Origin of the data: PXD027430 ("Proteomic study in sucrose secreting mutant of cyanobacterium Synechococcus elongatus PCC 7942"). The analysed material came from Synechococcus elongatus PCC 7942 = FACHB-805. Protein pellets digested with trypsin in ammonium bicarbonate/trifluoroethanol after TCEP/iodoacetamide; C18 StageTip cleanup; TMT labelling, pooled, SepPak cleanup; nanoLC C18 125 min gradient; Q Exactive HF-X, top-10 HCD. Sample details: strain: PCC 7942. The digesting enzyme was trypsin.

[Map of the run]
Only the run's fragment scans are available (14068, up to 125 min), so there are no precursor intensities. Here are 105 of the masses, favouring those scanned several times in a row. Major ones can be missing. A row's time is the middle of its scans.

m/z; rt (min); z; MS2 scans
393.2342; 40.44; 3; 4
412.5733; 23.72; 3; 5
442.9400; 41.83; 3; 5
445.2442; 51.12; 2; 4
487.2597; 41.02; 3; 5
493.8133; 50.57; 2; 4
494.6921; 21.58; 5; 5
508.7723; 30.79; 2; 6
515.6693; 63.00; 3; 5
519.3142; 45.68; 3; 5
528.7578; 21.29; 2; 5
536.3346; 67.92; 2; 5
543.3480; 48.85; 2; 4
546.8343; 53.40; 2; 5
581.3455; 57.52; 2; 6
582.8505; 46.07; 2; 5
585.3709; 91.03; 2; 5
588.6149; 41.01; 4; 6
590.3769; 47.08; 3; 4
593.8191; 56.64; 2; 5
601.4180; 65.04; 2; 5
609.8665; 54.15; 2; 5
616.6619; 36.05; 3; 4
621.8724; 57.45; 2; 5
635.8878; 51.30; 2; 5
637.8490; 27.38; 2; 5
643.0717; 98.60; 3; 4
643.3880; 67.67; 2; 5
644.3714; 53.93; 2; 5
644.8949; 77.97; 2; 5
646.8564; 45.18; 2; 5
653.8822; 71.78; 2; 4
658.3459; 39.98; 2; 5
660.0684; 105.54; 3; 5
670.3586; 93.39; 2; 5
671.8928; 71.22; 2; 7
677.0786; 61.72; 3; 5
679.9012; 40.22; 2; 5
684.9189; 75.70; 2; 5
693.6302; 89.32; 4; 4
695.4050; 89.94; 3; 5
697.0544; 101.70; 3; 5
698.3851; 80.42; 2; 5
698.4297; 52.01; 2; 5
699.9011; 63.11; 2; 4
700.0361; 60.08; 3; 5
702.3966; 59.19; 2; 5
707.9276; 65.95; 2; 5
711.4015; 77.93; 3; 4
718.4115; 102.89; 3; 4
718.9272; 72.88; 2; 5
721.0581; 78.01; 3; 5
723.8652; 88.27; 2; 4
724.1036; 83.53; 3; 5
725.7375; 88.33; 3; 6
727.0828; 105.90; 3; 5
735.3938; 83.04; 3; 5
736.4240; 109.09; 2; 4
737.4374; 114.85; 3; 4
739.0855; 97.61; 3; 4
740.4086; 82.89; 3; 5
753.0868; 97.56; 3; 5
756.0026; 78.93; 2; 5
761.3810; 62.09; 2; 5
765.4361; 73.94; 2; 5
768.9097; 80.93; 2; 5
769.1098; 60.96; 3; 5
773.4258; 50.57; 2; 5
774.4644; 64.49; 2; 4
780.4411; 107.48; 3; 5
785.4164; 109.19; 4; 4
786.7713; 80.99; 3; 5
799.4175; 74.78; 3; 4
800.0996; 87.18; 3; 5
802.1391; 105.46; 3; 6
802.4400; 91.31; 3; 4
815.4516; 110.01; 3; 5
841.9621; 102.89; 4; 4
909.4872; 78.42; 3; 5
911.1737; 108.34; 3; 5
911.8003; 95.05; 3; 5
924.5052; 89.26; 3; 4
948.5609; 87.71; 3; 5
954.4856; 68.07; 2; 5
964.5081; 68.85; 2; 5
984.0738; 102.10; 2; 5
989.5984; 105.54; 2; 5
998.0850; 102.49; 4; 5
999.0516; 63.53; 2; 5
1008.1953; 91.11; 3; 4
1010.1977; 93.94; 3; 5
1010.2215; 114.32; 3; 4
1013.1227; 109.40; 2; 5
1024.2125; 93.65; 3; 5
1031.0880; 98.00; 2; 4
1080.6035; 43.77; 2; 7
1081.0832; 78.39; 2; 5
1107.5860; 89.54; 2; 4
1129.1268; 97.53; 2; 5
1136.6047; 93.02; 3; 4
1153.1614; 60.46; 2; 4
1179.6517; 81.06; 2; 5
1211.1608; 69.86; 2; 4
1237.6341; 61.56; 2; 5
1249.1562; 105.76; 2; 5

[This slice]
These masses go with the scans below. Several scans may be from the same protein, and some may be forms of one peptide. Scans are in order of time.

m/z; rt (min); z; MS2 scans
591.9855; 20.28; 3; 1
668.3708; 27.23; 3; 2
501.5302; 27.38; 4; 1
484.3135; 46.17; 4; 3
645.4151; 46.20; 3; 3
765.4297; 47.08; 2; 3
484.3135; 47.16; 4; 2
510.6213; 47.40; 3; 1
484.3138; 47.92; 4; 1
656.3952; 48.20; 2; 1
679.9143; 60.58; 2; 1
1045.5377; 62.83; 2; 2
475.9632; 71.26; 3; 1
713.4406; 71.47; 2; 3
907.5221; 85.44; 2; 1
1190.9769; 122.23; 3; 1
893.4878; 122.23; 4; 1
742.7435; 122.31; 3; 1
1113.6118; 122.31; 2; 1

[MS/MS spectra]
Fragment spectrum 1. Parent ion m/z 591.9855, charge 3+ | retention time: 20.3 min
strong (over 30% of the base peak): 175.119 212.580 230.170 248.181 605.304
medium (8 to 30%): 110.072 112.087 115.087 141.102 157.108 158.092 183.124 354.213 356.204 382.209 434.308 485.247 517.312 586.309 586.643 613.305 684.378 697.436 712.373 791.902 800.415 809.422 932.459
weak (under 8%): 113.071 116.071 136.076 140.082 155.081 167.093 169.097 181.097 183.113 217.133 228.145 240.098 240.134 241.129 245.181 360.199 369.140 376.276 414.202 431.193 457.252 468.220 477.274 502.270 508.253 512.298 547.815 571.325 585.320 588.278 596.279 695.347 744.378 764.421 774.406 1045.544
Possible sequences:
#1 RAQEQVLSTRPFADR [99%]
Source protein: ATP synthase gamma chain (atpG, Q31RF0)
Fragment matches: y1 = 175.119; y3++ = 181.097; y4 = 508.253; y5 = 605.304; y14++ = 809.422; b2 = 228.145; b3 = 356.204; b4 = 485.247; b5 = 613.305; b6 = 712.373; b10++ = 585.320; b14++ = 800.415; y1-H2O = 157.108; y1-NH3 = 158.092; y5-NH3 = 588.278; y6-NH3 = 744.378; y8-NH3 = 932.459; y9-NH3 = 1045.544; b4-NH3 = 468.220; b5-NH3 = 596.279; b6-NH3 = 695.347; b14-NH3++ = 791.902; a4 = 457.252; a6 = 684.378; p-NH3+++ = 586.309; int(PFAD) = 431.193; immonium R-NH3 = 112.087; p-NH3+++ isotope = 586.643

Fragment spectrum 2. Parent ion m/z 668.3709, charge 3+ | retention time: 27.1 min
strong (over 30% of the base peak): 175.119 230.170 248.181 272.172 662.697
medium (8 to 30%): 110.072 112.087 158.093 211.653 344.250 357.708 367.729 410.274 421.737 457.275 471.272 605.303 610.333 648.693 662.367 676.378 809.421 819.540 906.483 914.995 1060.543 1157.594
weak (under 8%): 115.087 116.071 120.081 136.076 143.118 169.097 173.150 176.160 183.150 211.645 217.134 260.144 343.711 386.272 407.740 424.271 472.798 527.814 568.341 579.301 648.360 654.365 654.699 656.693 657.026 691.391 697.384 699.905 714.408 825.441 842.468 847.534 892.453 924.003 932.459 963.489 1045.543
Relative to scan 1, the neutral mass is about 229.16 Da heavier. Shared peaks include that scan's y1, y5 and y14++. Moved by the same mass, divided by the ion's charge: that scan's b4 to 714.408, b5 to 842.468, b10++ to 699.905, b14++ to 914.995.
Possible sequences:
#1 [TMT6plex]-RAQEQVLSTRPFADR [99%]
Source protein: ATP synthase gamma chain (atpG, Q31RF0)
Fragment matches: y1 = 175.119; y5 = 605.303; y14++ = 809.421; b1 = 386.272; b4 = 714.408; b4++ = 357.708; b5 = 842.468; b5++ = 421.737; b6++ = 471.272; b7++ = 527.814; b10++ = 699.905; b14++ = 914.995; y1-NH3 = 158.093; y8-NH3 = 932.459; y9-NH3 = 1045.543; b3-NH3 = 568.341; b4-NH3 = 697.384; b5-NH3 = 825.441; b10-NH3++ = 691.391; b14-NH3++ = 906.483; p-H2O+++ = 662.367; p-NH3+++ = 662.697; immonium R-NH3 = 112.087; immonium F = 120.081; cleaved tag = 230.170

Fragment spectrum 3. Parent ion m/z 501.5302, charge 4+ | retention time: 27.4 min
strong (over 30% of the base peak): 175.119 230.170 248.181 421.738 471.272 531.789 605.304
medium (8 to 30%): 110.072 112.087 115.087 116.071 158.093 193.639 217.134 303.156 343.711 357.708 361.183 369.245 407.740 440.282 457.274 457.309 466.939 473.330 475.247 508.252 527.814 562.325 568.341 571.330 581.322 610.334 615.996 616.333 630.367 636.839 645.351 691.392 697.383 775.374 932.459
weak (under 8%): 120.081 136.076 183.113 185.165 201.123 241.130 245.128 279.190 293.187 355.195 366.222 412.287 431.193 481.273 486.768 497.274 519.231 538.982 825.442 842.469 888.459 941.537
The same neutral mass as scan 2, at another charge and at about the same time. Recurring here: that scan's b4++, b5, b5++, b6++, b7++, y1 and y5.
Possible sequences:
#1 [TMT6plex]-RAQEQVLSTRPFADR [99%]
Source protein: ATP synthase gamma chain (atpG, Q31RF0)
Fragment matches: y1 = 175.119; y3 = 361.183; y4 = 508.252; y5 = 605.304; y5++ = 303.156; y8++ = 475.247; y9++ = 531.789; y10++ = 581.322; y11++ = 645.351; b1++ = 193.639; b2 = 457.309; b3++ = 293.187; b4++ = 357.708; b5 = 842.469; b5++ = 421.738; b6 = 941.537; b6++ = 471.272; b7++ = 527.814; b8++ = 571.330; b10+++ = 466.939; b14+++ = 610.334; y1-NH3 = 158.093; y8-NH3 = 932.459; y11-NH3++ = 636.839; b2-NH3 = 440.282; b3-NH3 = 568.341; b4-NH3 = 697.383; b5-NH3 = 825.442; b8-H2O++ = 562.325; b10-NH3++ = 691.392; p-NH3++++ = 497.274; int(LS-H2O) = 183.113; int(LS) = 201.123; int(PF-CO) = 217.134; int(PF) = 245.128; int(PFAD) = 431.193; immonium R-NH3 = 112.087; immonium F = 120.081; cleaved tag = 230.170

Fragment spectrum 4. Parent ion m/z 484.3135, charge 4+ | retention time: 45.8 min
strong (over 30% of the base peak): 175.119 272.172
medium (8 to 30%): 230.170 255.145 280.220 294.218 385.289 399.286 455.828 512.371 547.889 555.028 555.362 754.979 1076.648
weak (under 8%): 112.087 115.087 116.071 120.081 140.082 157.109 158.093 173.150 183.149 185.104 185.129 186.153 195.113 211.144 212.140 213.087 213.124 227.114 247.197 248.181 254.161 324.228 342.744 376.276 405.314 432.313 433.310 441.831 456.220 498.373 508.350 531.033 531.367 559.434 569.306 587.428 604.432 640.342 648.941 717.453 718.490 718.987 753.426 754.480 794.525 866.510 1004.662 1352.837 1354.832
Possible sequences: no reliable match

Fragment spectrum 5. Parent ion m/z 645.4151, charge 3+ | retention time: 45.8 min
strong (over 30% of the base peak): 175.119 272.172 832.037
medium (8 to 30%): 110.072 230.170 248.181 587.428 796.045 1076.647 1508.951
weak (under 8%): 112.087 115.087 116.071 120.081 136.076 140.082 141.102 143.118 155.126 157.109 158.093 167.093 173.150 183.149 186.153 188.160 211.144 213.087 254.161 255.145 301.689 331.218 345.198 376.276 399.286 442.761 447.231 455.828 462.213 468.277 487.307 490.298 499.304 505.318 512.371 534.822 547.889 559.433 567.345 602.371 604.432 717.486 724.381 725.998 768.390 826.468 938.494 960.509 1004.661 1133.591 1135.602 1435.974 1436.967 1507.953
Possible sequences: unknown

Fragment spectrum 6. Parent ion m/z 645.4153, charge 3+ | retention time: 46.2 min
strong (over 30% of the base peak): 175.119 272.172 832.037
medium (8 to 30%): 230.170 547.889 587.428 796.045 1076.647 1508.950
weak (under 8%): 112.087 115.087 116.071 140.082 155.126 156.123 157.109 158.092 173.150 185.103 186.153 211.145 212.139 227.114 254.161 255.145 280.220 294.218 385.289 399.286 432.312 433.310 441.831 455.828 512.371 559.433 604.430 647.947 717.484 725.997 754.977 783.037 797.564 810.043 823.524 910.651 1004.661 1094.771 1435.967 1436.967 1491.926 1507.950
Possible sequences:
#1 [TMT6plex]-ALEELIK[TMT6plex]FRK[TMT6plex] [55%]
Source protein: Uncharacterized protein (Synpcc7942_1164, Q31P25), if the peptide is right
Fragment matches: immonium R-NH3 = 112.087; cleaved tag = 230.170

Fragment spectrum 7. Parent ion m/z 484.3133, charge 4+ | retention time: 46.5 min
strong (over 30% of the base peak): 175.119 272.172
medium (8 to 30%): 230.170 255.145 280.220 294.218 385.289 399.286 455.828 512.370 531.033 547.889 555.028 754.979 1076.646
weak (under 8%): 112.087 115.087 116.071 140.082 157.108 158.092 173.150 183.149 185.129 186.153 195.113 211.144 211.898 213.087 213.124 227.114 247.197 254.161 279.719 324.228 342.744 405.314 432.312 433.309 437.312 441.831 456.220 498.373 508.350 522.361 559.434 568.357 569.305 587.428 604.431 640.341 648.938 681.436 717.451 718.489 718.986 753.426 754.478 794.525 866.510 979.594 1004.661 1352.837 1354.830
Possible sequences:
#1 [TMT6plex]-ALEELIK[TMT6plex]FRK[TMT6plex] [45%]
Source protein: Uncharacterized protein (Synpcc7942_1164, Q31P25), if the peptide is right
Fragment matches: immonium R-NH3 = 112.087; cleaved tag = 230.170

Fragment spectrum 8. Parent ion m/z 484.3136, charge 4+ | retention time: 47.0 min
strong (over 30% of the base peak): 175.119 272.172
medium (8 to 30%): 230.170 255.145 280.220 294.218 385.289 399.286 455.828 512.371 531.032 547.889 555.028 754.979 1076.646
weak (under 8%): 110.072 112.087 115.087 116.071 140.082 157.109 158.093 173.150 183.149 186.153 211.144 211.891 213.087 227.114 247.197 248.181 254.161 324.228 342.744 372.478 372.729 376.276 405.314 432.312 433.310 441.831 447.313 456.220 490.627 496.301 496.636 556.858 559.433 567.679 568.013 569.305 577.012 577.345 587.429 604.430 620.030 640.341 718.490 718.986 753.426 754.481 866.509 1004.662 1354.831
Possible sequences: unknown

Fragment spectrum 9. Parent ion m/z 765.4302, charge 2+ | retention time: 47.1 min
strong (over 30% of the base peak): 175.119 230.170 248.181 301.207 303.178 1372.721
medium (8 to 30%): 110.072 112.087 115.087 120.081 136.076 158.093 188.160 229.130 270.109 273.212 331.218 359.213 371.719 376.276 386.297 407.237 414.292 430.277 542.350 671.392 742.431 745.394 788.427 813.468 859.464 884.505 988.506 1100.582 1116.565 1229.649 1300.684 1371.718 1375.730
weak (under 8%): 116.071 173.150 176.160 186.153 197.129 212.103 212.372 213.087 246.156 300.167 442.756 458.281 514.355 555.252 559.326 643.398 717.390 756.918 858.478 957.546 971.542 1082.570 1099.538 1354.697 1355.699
Possible sequences:
#1 [TMT6plex]-ALQEAAASELAAR [99%]
Source protein: ATP synthase gamma chain (atpG, Q31RF0)
Fragment matches: y1 = 175.119; y2 = 246.156; y4 = 430.277; y7 = 717.390; y8 = 788.427; y9 = 859.464; y10 = 988.506; y11 = 1116.565; y12 = 1229.649; b1 = 301.207; b2 = 414.292; b3 = 542.350; b4 = 671.392; b5 = 742.431; b6 = 813.468; b7 = 884.505; b8 = 971.542; b9 = 1100.582; y1-NH3 = 158.093; y2-NH3 = 229.130; y3-NH3 = 300.167; y11-NH3 = 1099.538; b9-H2O = 1082.570; a1 = 273.212; a2 = 386.297; a3 = 514.355; a4 = 643.398; p-NH3++ = 756.918; immonium R-NH3 = 112.087; cleaved tag = 230.170

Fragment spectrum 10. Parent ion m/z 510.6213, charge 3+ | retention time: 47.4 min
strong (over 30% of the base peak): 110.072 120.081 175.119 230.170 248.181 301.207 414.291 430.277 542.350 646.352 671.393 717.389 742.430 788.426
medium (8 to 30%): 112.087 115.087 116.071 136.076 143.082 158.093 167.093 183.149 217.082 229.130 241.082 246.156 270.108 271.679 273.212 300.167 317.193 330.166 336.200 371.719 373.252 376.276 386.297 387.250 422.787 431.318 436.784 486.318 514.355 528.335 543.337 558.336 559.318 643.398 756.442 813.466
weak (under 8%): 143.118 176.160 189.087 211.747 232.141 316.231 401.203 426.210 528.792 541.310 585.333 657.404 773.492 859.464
The same neutral mass as scan 9, at another charge and at about the same time. Shared peaks include scan 9's b5, b6, y1, y2, y4, y7, y8 and y9.
Possible sequences:
#1 [TMT6plex]-ALQEAAASELAAR [99%]
Source protein: ATP synthase gamma chain (atpG, Q31RF0)
Fragment matches: y1 = 175.119; y2 = 246.156; y3 = 317.193; y4 = 430.277; y5 = 559.318; y6 = 646.352; y7 = 717.389; y8 = 788.426; y9 = 859.464; b1 = 301.207; b2 = 414.291; b3 = 542.350; b4 = 671.393; b5 = 742.430; b6 = 813.466; y1-NH3 = 158.093; y2-NH3 = 229.130; y3-NH3 = 300.167; y5-H2O = 541.310; a1 = 273.212; a2 = 386.297; a3 = 514.355; a4 = 643.398; int(AA-CO) = 115.087; int(AA) = 143.082; int(SE-CO) = 189.087; int(SE) = 217.082; int(SEL) = 330.166; int(ASEL) = 401.203; immonium R-NH3 = 112.087; cleaved tag = 230.170

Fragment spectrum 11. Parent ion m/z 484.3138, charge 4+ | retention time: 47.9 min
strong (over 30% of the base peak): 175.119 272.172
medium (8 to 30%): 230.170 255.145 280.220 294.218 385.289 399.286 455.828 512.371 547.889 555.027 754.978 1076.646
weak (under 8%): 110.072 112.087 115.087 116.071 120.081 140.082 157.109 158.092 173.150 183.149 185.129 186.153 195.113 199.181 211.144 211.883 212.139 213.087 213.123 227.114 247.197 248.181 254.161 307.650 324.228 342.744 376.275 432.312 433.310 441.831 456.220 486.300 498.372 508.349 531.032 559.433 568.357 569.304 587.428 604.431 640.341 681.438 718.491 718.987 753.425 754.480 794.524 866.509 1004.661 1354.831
Possible sequences: not identified

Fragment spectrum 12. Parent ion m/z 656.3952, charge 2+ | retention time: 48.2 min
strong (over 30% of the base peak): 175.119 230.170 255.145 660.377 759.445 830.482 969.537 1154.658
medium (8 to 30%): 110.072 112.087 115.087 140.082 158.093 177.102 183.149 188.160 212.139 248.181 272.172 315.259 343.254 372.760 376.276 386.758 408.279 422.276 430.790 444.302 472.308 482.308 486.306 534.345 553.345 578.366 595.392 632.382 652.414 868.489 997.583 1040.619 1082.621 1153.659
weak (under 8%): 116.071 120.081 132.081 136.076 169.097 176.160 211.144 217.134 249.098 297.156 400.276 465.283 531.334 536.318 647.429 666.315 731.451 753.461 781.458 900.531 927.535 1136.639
Possible sequences:
#1 [TMT6plex]-LTSEVAPLPR [99%]
Source protein: ATP synthase gamma chain (atpG, Q31RF0)
Fragment matches: y1 = 175.119; y2 = 272.172; y4 = 482.308; y5 = 553.345; y6 = 652.414; y7 = 781.458; y8 = 868.489; y9 = 969.537; b1 = 343.254; b2 = 444.302; b3 = 531.334; b4 = 660.377; b5 = 759.445; b6 = 830.482; b7 = 927.535; b8 = 1040.619; y1-NH3 = 158.093; y2-NH3 = 255.145; y4-NH3 = 465.283; y5-NH3 = 536.318; a1 = 315.259; a4 = 632.382; a5 = 731.451; int(AP) = 169.097; int(PL-CO) = 183.149; int(PL) = 211.144; immonium R-NH3 = 112.087; cleaved tag = 230.170
Another precursor seems to contribute: [TMT6plex]-K[TMT6plex]GQAQPFGTPPLLR, 3+, precursor 656.73. Ions: y5 = 595.392; y7 = 753.461; y8 = 900.531; y9 = 997.583

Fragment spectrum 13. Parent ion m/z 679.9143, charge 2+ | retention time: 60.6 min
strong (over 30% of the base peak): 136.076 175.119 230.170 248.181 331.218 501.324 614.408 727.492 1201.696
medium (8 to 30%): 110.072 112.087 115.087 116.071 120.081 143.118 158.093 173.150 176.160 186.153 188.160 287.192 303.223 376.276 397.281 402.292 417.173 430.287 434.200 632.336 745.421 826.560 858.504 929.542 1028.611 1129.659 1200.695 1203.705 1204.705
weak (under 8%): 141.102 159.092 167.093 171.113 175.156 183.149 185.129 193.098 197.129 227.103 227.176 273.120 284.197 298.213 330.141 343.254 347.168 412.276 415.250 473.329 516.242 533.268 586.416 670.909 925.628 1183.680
Possible sequences:
#1 [TMT6plex]-TVALLVVSGDR [99%]
Source protein: ATP synthase gamma chain (atpG, Q31RF0)
Fragment matches: y1 = 175.119; y3 = 347.168; y4 = 434.200; y5 = 533.268; y6 = 632.336; y7 = 745.421; y8 = 858.504; y9 = 929.542; y10 = 1028.611; b1 = 331.218; b2 = 430.287; b3 = 501.324; b4 = 614.408; b5 = 727.492; b6 = 826.560; b7 = 925.628; y1-NH3 = 158.093; y2-NH3 = 273.120; y3-NH3 = 330.141; y4-NH3 = 417.173; y5-NH3 = 516.242; b2-H2O = 412.276; a1 = 303.223; a2 = 402.292; a3 = 473.329; a4 = 586.416; p-H2O++ = 670.909; int(VA-CO) = 143.118; int(VA) = 171.113; int(AL) = 185.129; int(LL) = 227.176; int(VAL) = 284.197; int(ALL) = 298.213; int(VALL) = 397.281; immonium R-NH3 = 112.087; cleaved tag = 230.170

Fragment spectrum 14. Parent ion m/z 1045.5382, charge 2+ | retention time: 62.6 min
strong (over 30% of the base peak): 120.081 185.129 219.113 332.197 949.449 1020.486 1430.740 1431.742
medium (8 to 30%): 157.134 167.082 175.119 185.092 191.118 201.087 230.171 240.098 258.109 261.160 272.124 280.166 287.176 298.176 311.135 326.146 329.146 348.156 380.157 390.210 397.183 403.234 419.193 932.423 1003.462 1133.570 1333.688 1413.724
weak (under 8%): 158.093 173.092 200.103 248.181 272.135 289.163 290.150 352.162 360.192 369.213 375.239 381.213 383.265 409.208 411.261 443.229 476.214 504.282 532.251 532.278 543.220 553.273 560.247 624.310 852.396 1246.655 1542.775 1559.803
Possible sequences:
#1 [Acetyl]-MPRRISEIFGVTEEDLR [55%]
Source protein: Uncharacterized protein (Synpcc7942_1164, Q31P25), if the peptide is right
Fragment matches: y1 = 175.119; y3 = 403.234; y4 = 532.278; y1-NH3 = 158.093; b3-H2O = 409.208; b8-H2O++ = 504.282; immonium F = 120.081

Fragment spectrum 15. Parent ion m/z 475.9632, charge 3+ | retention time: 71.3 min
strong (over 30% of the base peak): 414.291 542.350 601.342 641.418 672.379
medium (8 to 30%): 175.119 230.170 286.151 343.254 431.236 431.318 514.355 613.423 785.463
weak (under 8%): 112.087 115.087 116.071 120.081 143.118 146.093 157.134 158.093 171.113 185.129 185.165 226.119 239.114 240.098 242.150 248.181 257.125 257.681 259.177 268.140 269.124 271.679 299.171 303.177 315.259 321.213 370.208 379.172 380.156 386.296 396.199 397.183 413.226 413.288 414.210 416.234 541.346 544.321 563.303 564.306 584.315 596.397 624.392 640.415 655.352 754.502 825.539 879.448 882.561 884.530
Possible sequences:
#1 [TMT6plex]-LAQVLAGLQQR [99%]
Source protein: ATP synthase gamma chain (atpG, Q31RF0)
Fragment matches: y1 = 175.119; y2 = 303.177; y3 = 431.236; y4 = 544.321; y5 = 601.342; y6 = 672.379; y7 = 785.463; y8 = 884.530; b1 = 343.254; b2 = 414.291; b3 = 542.350; b4 = 641.418; b5 = 754.502; b6 = 825.539; b7 = 882.561; y1-NH3 = 158.093; y2-NH3 = 286.151; y3-H2O = 413.226; y3-NH3 = 414.210; y5-NH3 = 584.315; y6-NH3 = 655.352; b4-NH3 = 624.392; a1 = 315.259; a2 = 386.296; a3 = 514.355; a4 = 613.423; int(GL-CO) = 143.118; int(LA-CO) = 157.134; int(GL) = 171.113; int(LA) = 185.129; int(LQ) = 242.150; int(QQ) = 257.125; int(AQV) = 299.171; int(LQQ) = 370.208; immonium R-NH3 = 112.087; cleaved tag = 230.170

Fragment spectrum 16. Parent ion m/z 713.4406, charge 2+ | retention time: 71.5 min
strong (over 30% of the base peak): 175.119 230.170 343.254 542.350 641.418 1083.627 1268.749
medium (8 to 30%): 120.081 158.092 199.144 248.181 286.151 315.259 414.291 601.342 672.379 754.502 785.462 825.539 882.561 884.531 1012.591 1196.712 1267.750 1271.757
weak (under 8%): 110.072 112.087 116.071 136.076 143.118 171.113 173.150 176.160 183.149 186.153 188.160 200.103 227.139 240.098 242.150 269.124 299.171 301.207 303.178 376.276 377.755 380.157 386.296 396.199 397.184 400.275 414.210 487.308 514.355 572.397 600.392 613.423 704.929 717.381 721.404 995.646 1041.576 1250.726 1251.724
Same neutral mass as scan 15, at another charge and at about the same time. Shared peaks include that scan's b6, b7, y1, y2, y5, y6, y7 and y8.
Possible sequences:
#1 [TMT6plex]-LAQVLAGLQQR [99%]
Source protein: ATP synthase gamma chain (atpG, Q31RF0)
Fragment matches: y1 = 175.119; y2 = 303.178; y5 = 601.342; y6 = 672.379; y7 = 785.462; y8 = 884.531; y9 = 1012.591; y10 = 1083.627; b1 = 343.254; b2 = 414.291; b3 = 542.350; b4 = 641.418; b5 = 754.502; b6 = 825.539; b7 = 882.561; b8 = 995.646; y1-NH3 = 158.092; y2-NH3 = 286.151; y3-NH3 = 414.210; a1 = 315.259; a2 = 386.296; a3 = 514.355; a4 = 613.423; p-NH3++ = 704.929; int(GL-CO) = 143.118; int(GL) = 171.113; int(AQ) = 200.103; int(LQ) = 242.150; int(AQV) = 299.171; immonium R-NH3 = 112.087; cleaved tag = 230.170

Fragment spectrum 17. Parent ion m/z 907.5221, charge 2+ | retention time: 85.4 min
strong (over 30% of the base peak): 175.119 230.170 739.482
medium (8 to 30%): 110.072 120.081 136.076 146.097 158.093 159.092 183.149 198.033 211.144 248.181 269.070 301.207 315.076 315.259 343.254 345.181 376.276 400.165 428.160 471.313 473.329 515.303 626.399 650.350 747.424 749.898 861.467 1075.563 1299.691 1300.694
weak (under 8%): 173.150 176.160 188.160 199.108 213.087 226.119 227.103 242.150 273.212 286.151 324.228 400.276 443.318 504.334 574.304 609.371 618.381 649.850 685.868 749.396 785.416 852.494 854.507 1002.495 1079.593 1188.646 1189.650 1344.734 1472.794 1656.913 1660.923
Possible sequences:
#1 [TMT6plex]-LQFENVDLPLLQR [99%]
Source protein: ATP synthase gamma chain (atpG, Q31RF0)
Fragment matches: y1 = 175.119; y5 = 626.399; y6 = 739.482; y7 = 854.507; b1 = 343.254; b2 = 471.313; b3 = 618.381; b4 = 747.424; b5 = 861.467; b7 = 1075.563; b8 = 1188.646; y1-NH3 = 158.093; y2-NH3 = 286.151; y5-NH3 = 609.371; a1 = 315.259; a2 = 443.318; int(LPL) = 324.228; immonium F = 120.081; cleaved tag = 230.170; b8 isotope = 1189.650

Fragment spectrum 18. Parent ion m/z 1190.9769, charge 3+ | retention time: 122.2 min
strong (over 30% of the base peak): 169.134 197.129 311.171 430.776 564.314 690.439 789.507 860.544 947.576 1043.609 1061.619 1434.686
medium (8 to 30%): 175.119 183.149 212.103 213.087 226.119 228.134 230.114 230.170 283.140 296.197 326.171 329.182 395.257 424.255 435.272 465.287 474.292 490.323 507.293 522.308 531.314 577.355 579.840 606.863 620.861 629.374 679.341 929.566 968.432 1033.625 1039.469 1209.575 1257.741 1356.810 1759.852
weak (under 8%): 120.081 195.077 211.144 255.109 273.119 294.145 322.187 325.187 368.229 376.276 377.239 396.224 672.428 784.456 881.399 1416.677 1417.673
Possible sequences:
#1 [TMT6plex]-FLSLVASNPVVQTLLPLDPQGLASSDDEIFR [99%]
Source protein: ATP synthase gamma chain (atpG, Q31RF0)
Fragment matches: y1 = 175.119; y2 = 322.187; y3 = 435.272; y4 = 564.314; y5 = 679.341; y7 = 881.399; y8 = 968.432; y9 = 1039.469; y11 = 1209.575; y13 = 1434.686; y16 = 1759.852; b1 = 377.239; b2 = 490.323; b3 = 577.355; b4 = 690.439; b5 = 789.507; b6 = 860.544; b7 = 947.576; b8 = 1061.619; b10 = 1257.741; b11 = 1356.810; y13-H2O = 1416.677; b4-H2O = 672.428; b7-H2O = 929.566; b8-H2O = 1043.609; a8 = 1033.625; int(PV-CO) = 169.134; int(LP-CO) = 183.149; int(PV) = 197.129; int(LP) = 211.144; int(NP) = 212.103; int(DP) = 213.087; int(PQ) = 226.119; int(VQ) = 228.134; int(QT) = 230.114; int(ASN-H2O) = 255.109; int(ASN) = 273.119; int(PQG) = 283.140; int(PVV) = 296.197; int(NPV) = 311.171; int(PLD) = 326.171; int(VQT) = 329.182; int(PQGL) = 396.224; int(PVVQ) = 424.255; immonium F = 120.081; cleaved tag = 230.170; y13-H2O isotope = 1417.673

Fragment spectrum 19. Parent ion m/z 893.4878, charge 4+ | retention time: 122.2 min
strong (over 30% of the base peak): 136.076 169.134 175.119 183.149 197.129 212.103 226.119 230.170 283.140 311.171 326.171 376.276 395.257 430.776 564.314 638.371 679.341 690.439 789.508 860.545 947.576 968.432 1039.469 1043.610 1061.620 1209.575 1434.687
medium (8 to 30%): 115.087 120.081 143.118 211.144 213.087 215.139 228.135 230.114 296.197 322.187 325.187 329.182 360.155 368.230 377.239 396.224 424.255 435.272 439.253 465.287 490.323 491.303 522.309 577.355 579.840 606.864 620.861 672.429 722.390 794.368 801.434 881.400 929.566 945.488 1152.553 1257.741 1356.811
The same neutral mass as scan 18, in a different charge state and at about the same time. Shared peaks include scan 18's y3, y4, y5, y7, y8, y9, y11 and y13.
Possible sequences:
#1 [TMT6plex]-FLSLVASNPVVQTLLPLDPQGLASSDDEIFR [99%]
Source protein: ATP synthase gamma chain (atpG, Q31RF0)
Fragment matches: y1 = 175.119; y2 = 322.187; y3 = 435.272; y4 = 564.314; y5 = 679.341; y6 = 794.368; y7 = 881.400; y8 = 968.432; y9 = 1039.469; y10 = 1152.553; y11 = 1209.575; y13 = 1434.687; b1 = 377.239; b2 = 490.323; b3 = 577.355; b4 = 690.439; b5 = 789.508; b6 = 860.545; b7 = 947.576; b8 = 1061.620; b10 = 1257.741; b11 = 1356.811; b4-H2O = 672.429; b7-H2O = 929.566; b8-H2O = 1043.610; int(PV-CO) = 169.134; int(LP-CO) = 183.149; int(PV) = 197.129; int(LP) = 211.144; int(NP) = 212.103; int(DP) = 213.087; int(TL) = 215.139; int(PQ) = 226.119; int(VQ) = 228.135; int(QT) = 230.114; int(PQG) = 283.140; int(PVV) = 296.197; int(NPV) = 311.171; int(PLD) = 326.171; int(VQT) = 329.182; int(PQGL) = 396.224; int(PVVQ) = 424.255; int(LPLD) = 439.253; immonium F = 120.081; cleaved tag = 230.170

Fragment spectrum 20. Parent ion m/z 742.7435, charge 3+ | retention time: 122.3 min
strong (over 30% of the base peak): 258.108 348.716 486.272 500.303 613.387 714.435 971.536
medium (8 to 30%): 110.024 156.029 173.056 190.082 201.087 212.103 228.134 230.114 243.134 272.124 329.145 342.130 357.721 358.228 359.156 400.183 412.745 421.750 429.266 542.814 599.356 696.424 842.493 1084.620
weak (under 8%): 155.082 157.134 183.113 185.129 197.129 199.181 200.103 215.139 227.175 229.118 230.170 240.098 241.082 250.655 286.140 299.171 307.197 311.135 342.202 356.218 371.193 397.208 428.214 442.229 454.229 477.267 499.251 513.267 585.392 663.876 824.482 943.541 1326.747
Possible sequences:
#1 [TMT6plex]-QAAITQELLEVVAGAEALNG [99%]
Source protein: ATP synthase gamma chain (atpG, Q31RF0)
Fragment matches: y2 = 190.082; b1 = 358.228; b2 = 429.266; b3 = 500.303; b4 = 613.387; b5 = 714.435; b6 = 842.493; b7 = 971.536; b8 = 1084.620; b10 = 1326.747; y2-NH3 = 173.056; y3-NH3 = 286.140; b5-H2O = 696.424; b6-H2O = 824.482; a4 = 585.392; a7 = 943.541; int(AI-CO) = 157.134; int(AI) = 185.129; int(IT-H2O) = 197.129; int(LL-CO) = 199.181; int(AGA) = 200.103; int(AE) = 201.087; int(TQ-H2O) = 212.103; int(IT) = 215.139; int(LL) = 227.175; int(LN) = 228.134; int(EV) = 229.118; int(TQ) = 230.114; int(QE-H2O) = 240.098; int(EL) = 243.134; int(QE) = 258.108; int(AEA) = 272.124; int(ALN) = 299.171; int(AGAE) = 329.145; int(LEV) = 342.202; int(ELL) = 356.218; int(TQE) = 359.156; int(QEL) = 371.193; int(EALN) = 428.214; cleaved tag = 230.170

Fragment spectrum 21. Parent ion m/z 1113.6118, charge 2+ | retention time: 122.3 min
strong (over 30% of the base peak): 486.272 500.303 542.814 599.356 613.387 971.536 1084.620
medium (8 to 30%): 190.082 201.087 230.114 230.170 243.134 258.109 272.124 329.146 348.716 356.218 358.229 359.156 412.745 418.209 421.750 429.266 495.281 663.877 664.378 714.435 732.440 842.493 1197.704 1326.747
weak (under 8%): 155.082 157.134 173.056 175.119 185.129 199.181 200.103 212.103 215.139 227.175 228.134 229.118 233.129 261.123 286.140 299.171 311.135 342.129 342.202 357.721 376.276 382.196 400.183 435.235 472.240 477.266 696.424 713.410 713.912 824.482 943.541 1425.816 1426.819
The same neutral mass as scan 20, in a different charge state and at about the same time. Recurring here: scan 20's b3, b4, b5, b6, b7, b8, b10 and y2.
Possible sequences:
#1 [TMT6plex]-QAAITQELLEVVAGAEALNG [99%]
Source protein: ATP synthase gamma chain (atpG, Q31RF0)
Fragment matches: y2 = 190.082; b1 = 358.229; b2 = 429.266; b3 = 500.303; b4 = 613.387; b5 = 714.435; b6 = 842.493; b7 = 971.536; b8 = 1084.620; b9 = 1197.704; b10 = 1326.747; b11 = 1425.816; y2-NH3 = 173.056; y3-NH3 = 286.140; b5-H2O = 696.424; b6-H2O = 824.482; a7 = 943.541; int(AGA) = 200.103; int(VAG) = 228.134; int(GAE) = 258.109; int(AEA) = 272.124; int(ALN) = 299.171; int(AGAE) = 329.146; int(LEV) = 342.202; int(ELL) = 356.218; int(TQE) = 359.156; int(ITQE) = 472.240; cleaved tag = 230.170; b11 isotope = 1426.819

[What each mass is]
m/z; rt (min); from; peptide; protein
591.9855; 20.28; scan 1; RAQEQVLSTRPFADR; atpG
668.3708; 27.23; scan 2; [TMT6plex]-RAQEQVLSTRPFADR; atpG
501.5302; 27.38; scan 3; [TMT6plex]-RAQEQVLSTRPFADR; atpG
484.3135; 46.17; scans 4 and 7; [TMT6plex]-ALEELIK[TMT6plex]FRK[TMT6plex] (only a guess); Uncharacterized protein (Q31P25), if the peptide is right
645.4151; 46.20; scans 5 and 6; [TMT6plex]-ALEELIK[TMT6plex]FRK[TMT6plex] (uncertain); Uncharacterized protein (Q31P25), if the peptide is right
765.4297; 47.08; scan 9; [TMT6plex]-ALQEAAASELAAR; atpG
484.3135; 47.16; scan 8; not assigned; -
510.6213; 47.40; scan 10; [TMT6plex]-ALQEAAASELAAR; atpG
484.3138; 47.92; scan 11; not assigned; -
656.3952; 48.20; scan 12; [TMT6plex]-LTSEVAPLPR; atpG
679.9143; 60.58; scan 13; [TMT6plex]-TVALLVVSGDR; atpG
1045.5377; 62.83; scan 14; [Acetyl]-MPRRISEIFGVTEEDLR (uncertain); Uncharacterized protein (Q31P25), if the peptide is right
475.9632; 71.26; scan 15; [TMT6plex]-LAQVLAGLQQR; atpG
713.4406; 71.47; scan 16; [TMT6plex]-LAQVLAGLQQR; atpG
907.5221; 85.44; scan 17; [TMT6plex]-LQFENVDLPLLQR; atpG
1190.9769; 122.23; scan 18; [TMT6plex]-FLSLVASNPVVQTLLPLDPQGLASSDDEIFR; atpG
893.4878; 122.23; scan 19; [TMT6plex]-FLSLVASNPVVQTLLPLDPQGLASSDDEIFR; atpG
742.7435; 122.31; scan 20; [TMT6plex]-QAAITQELLEVVAGAEALNG; atpG
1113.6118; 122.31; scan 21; [TMT6plex]-QAAITQELLEVVAGAEALNG; atpG

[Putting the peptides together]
- Scans 1, 2, 3, 9, 10, 12, 13, 15, 16, 17, 18, 19, 20 and 21: 8 peptides of ATP synthase gamma chain (atpG, Q31RF0). These scans cover residues 34-72, 77-87, 177-207, 222-231, 258-270 and 297-316 of its 316 residues.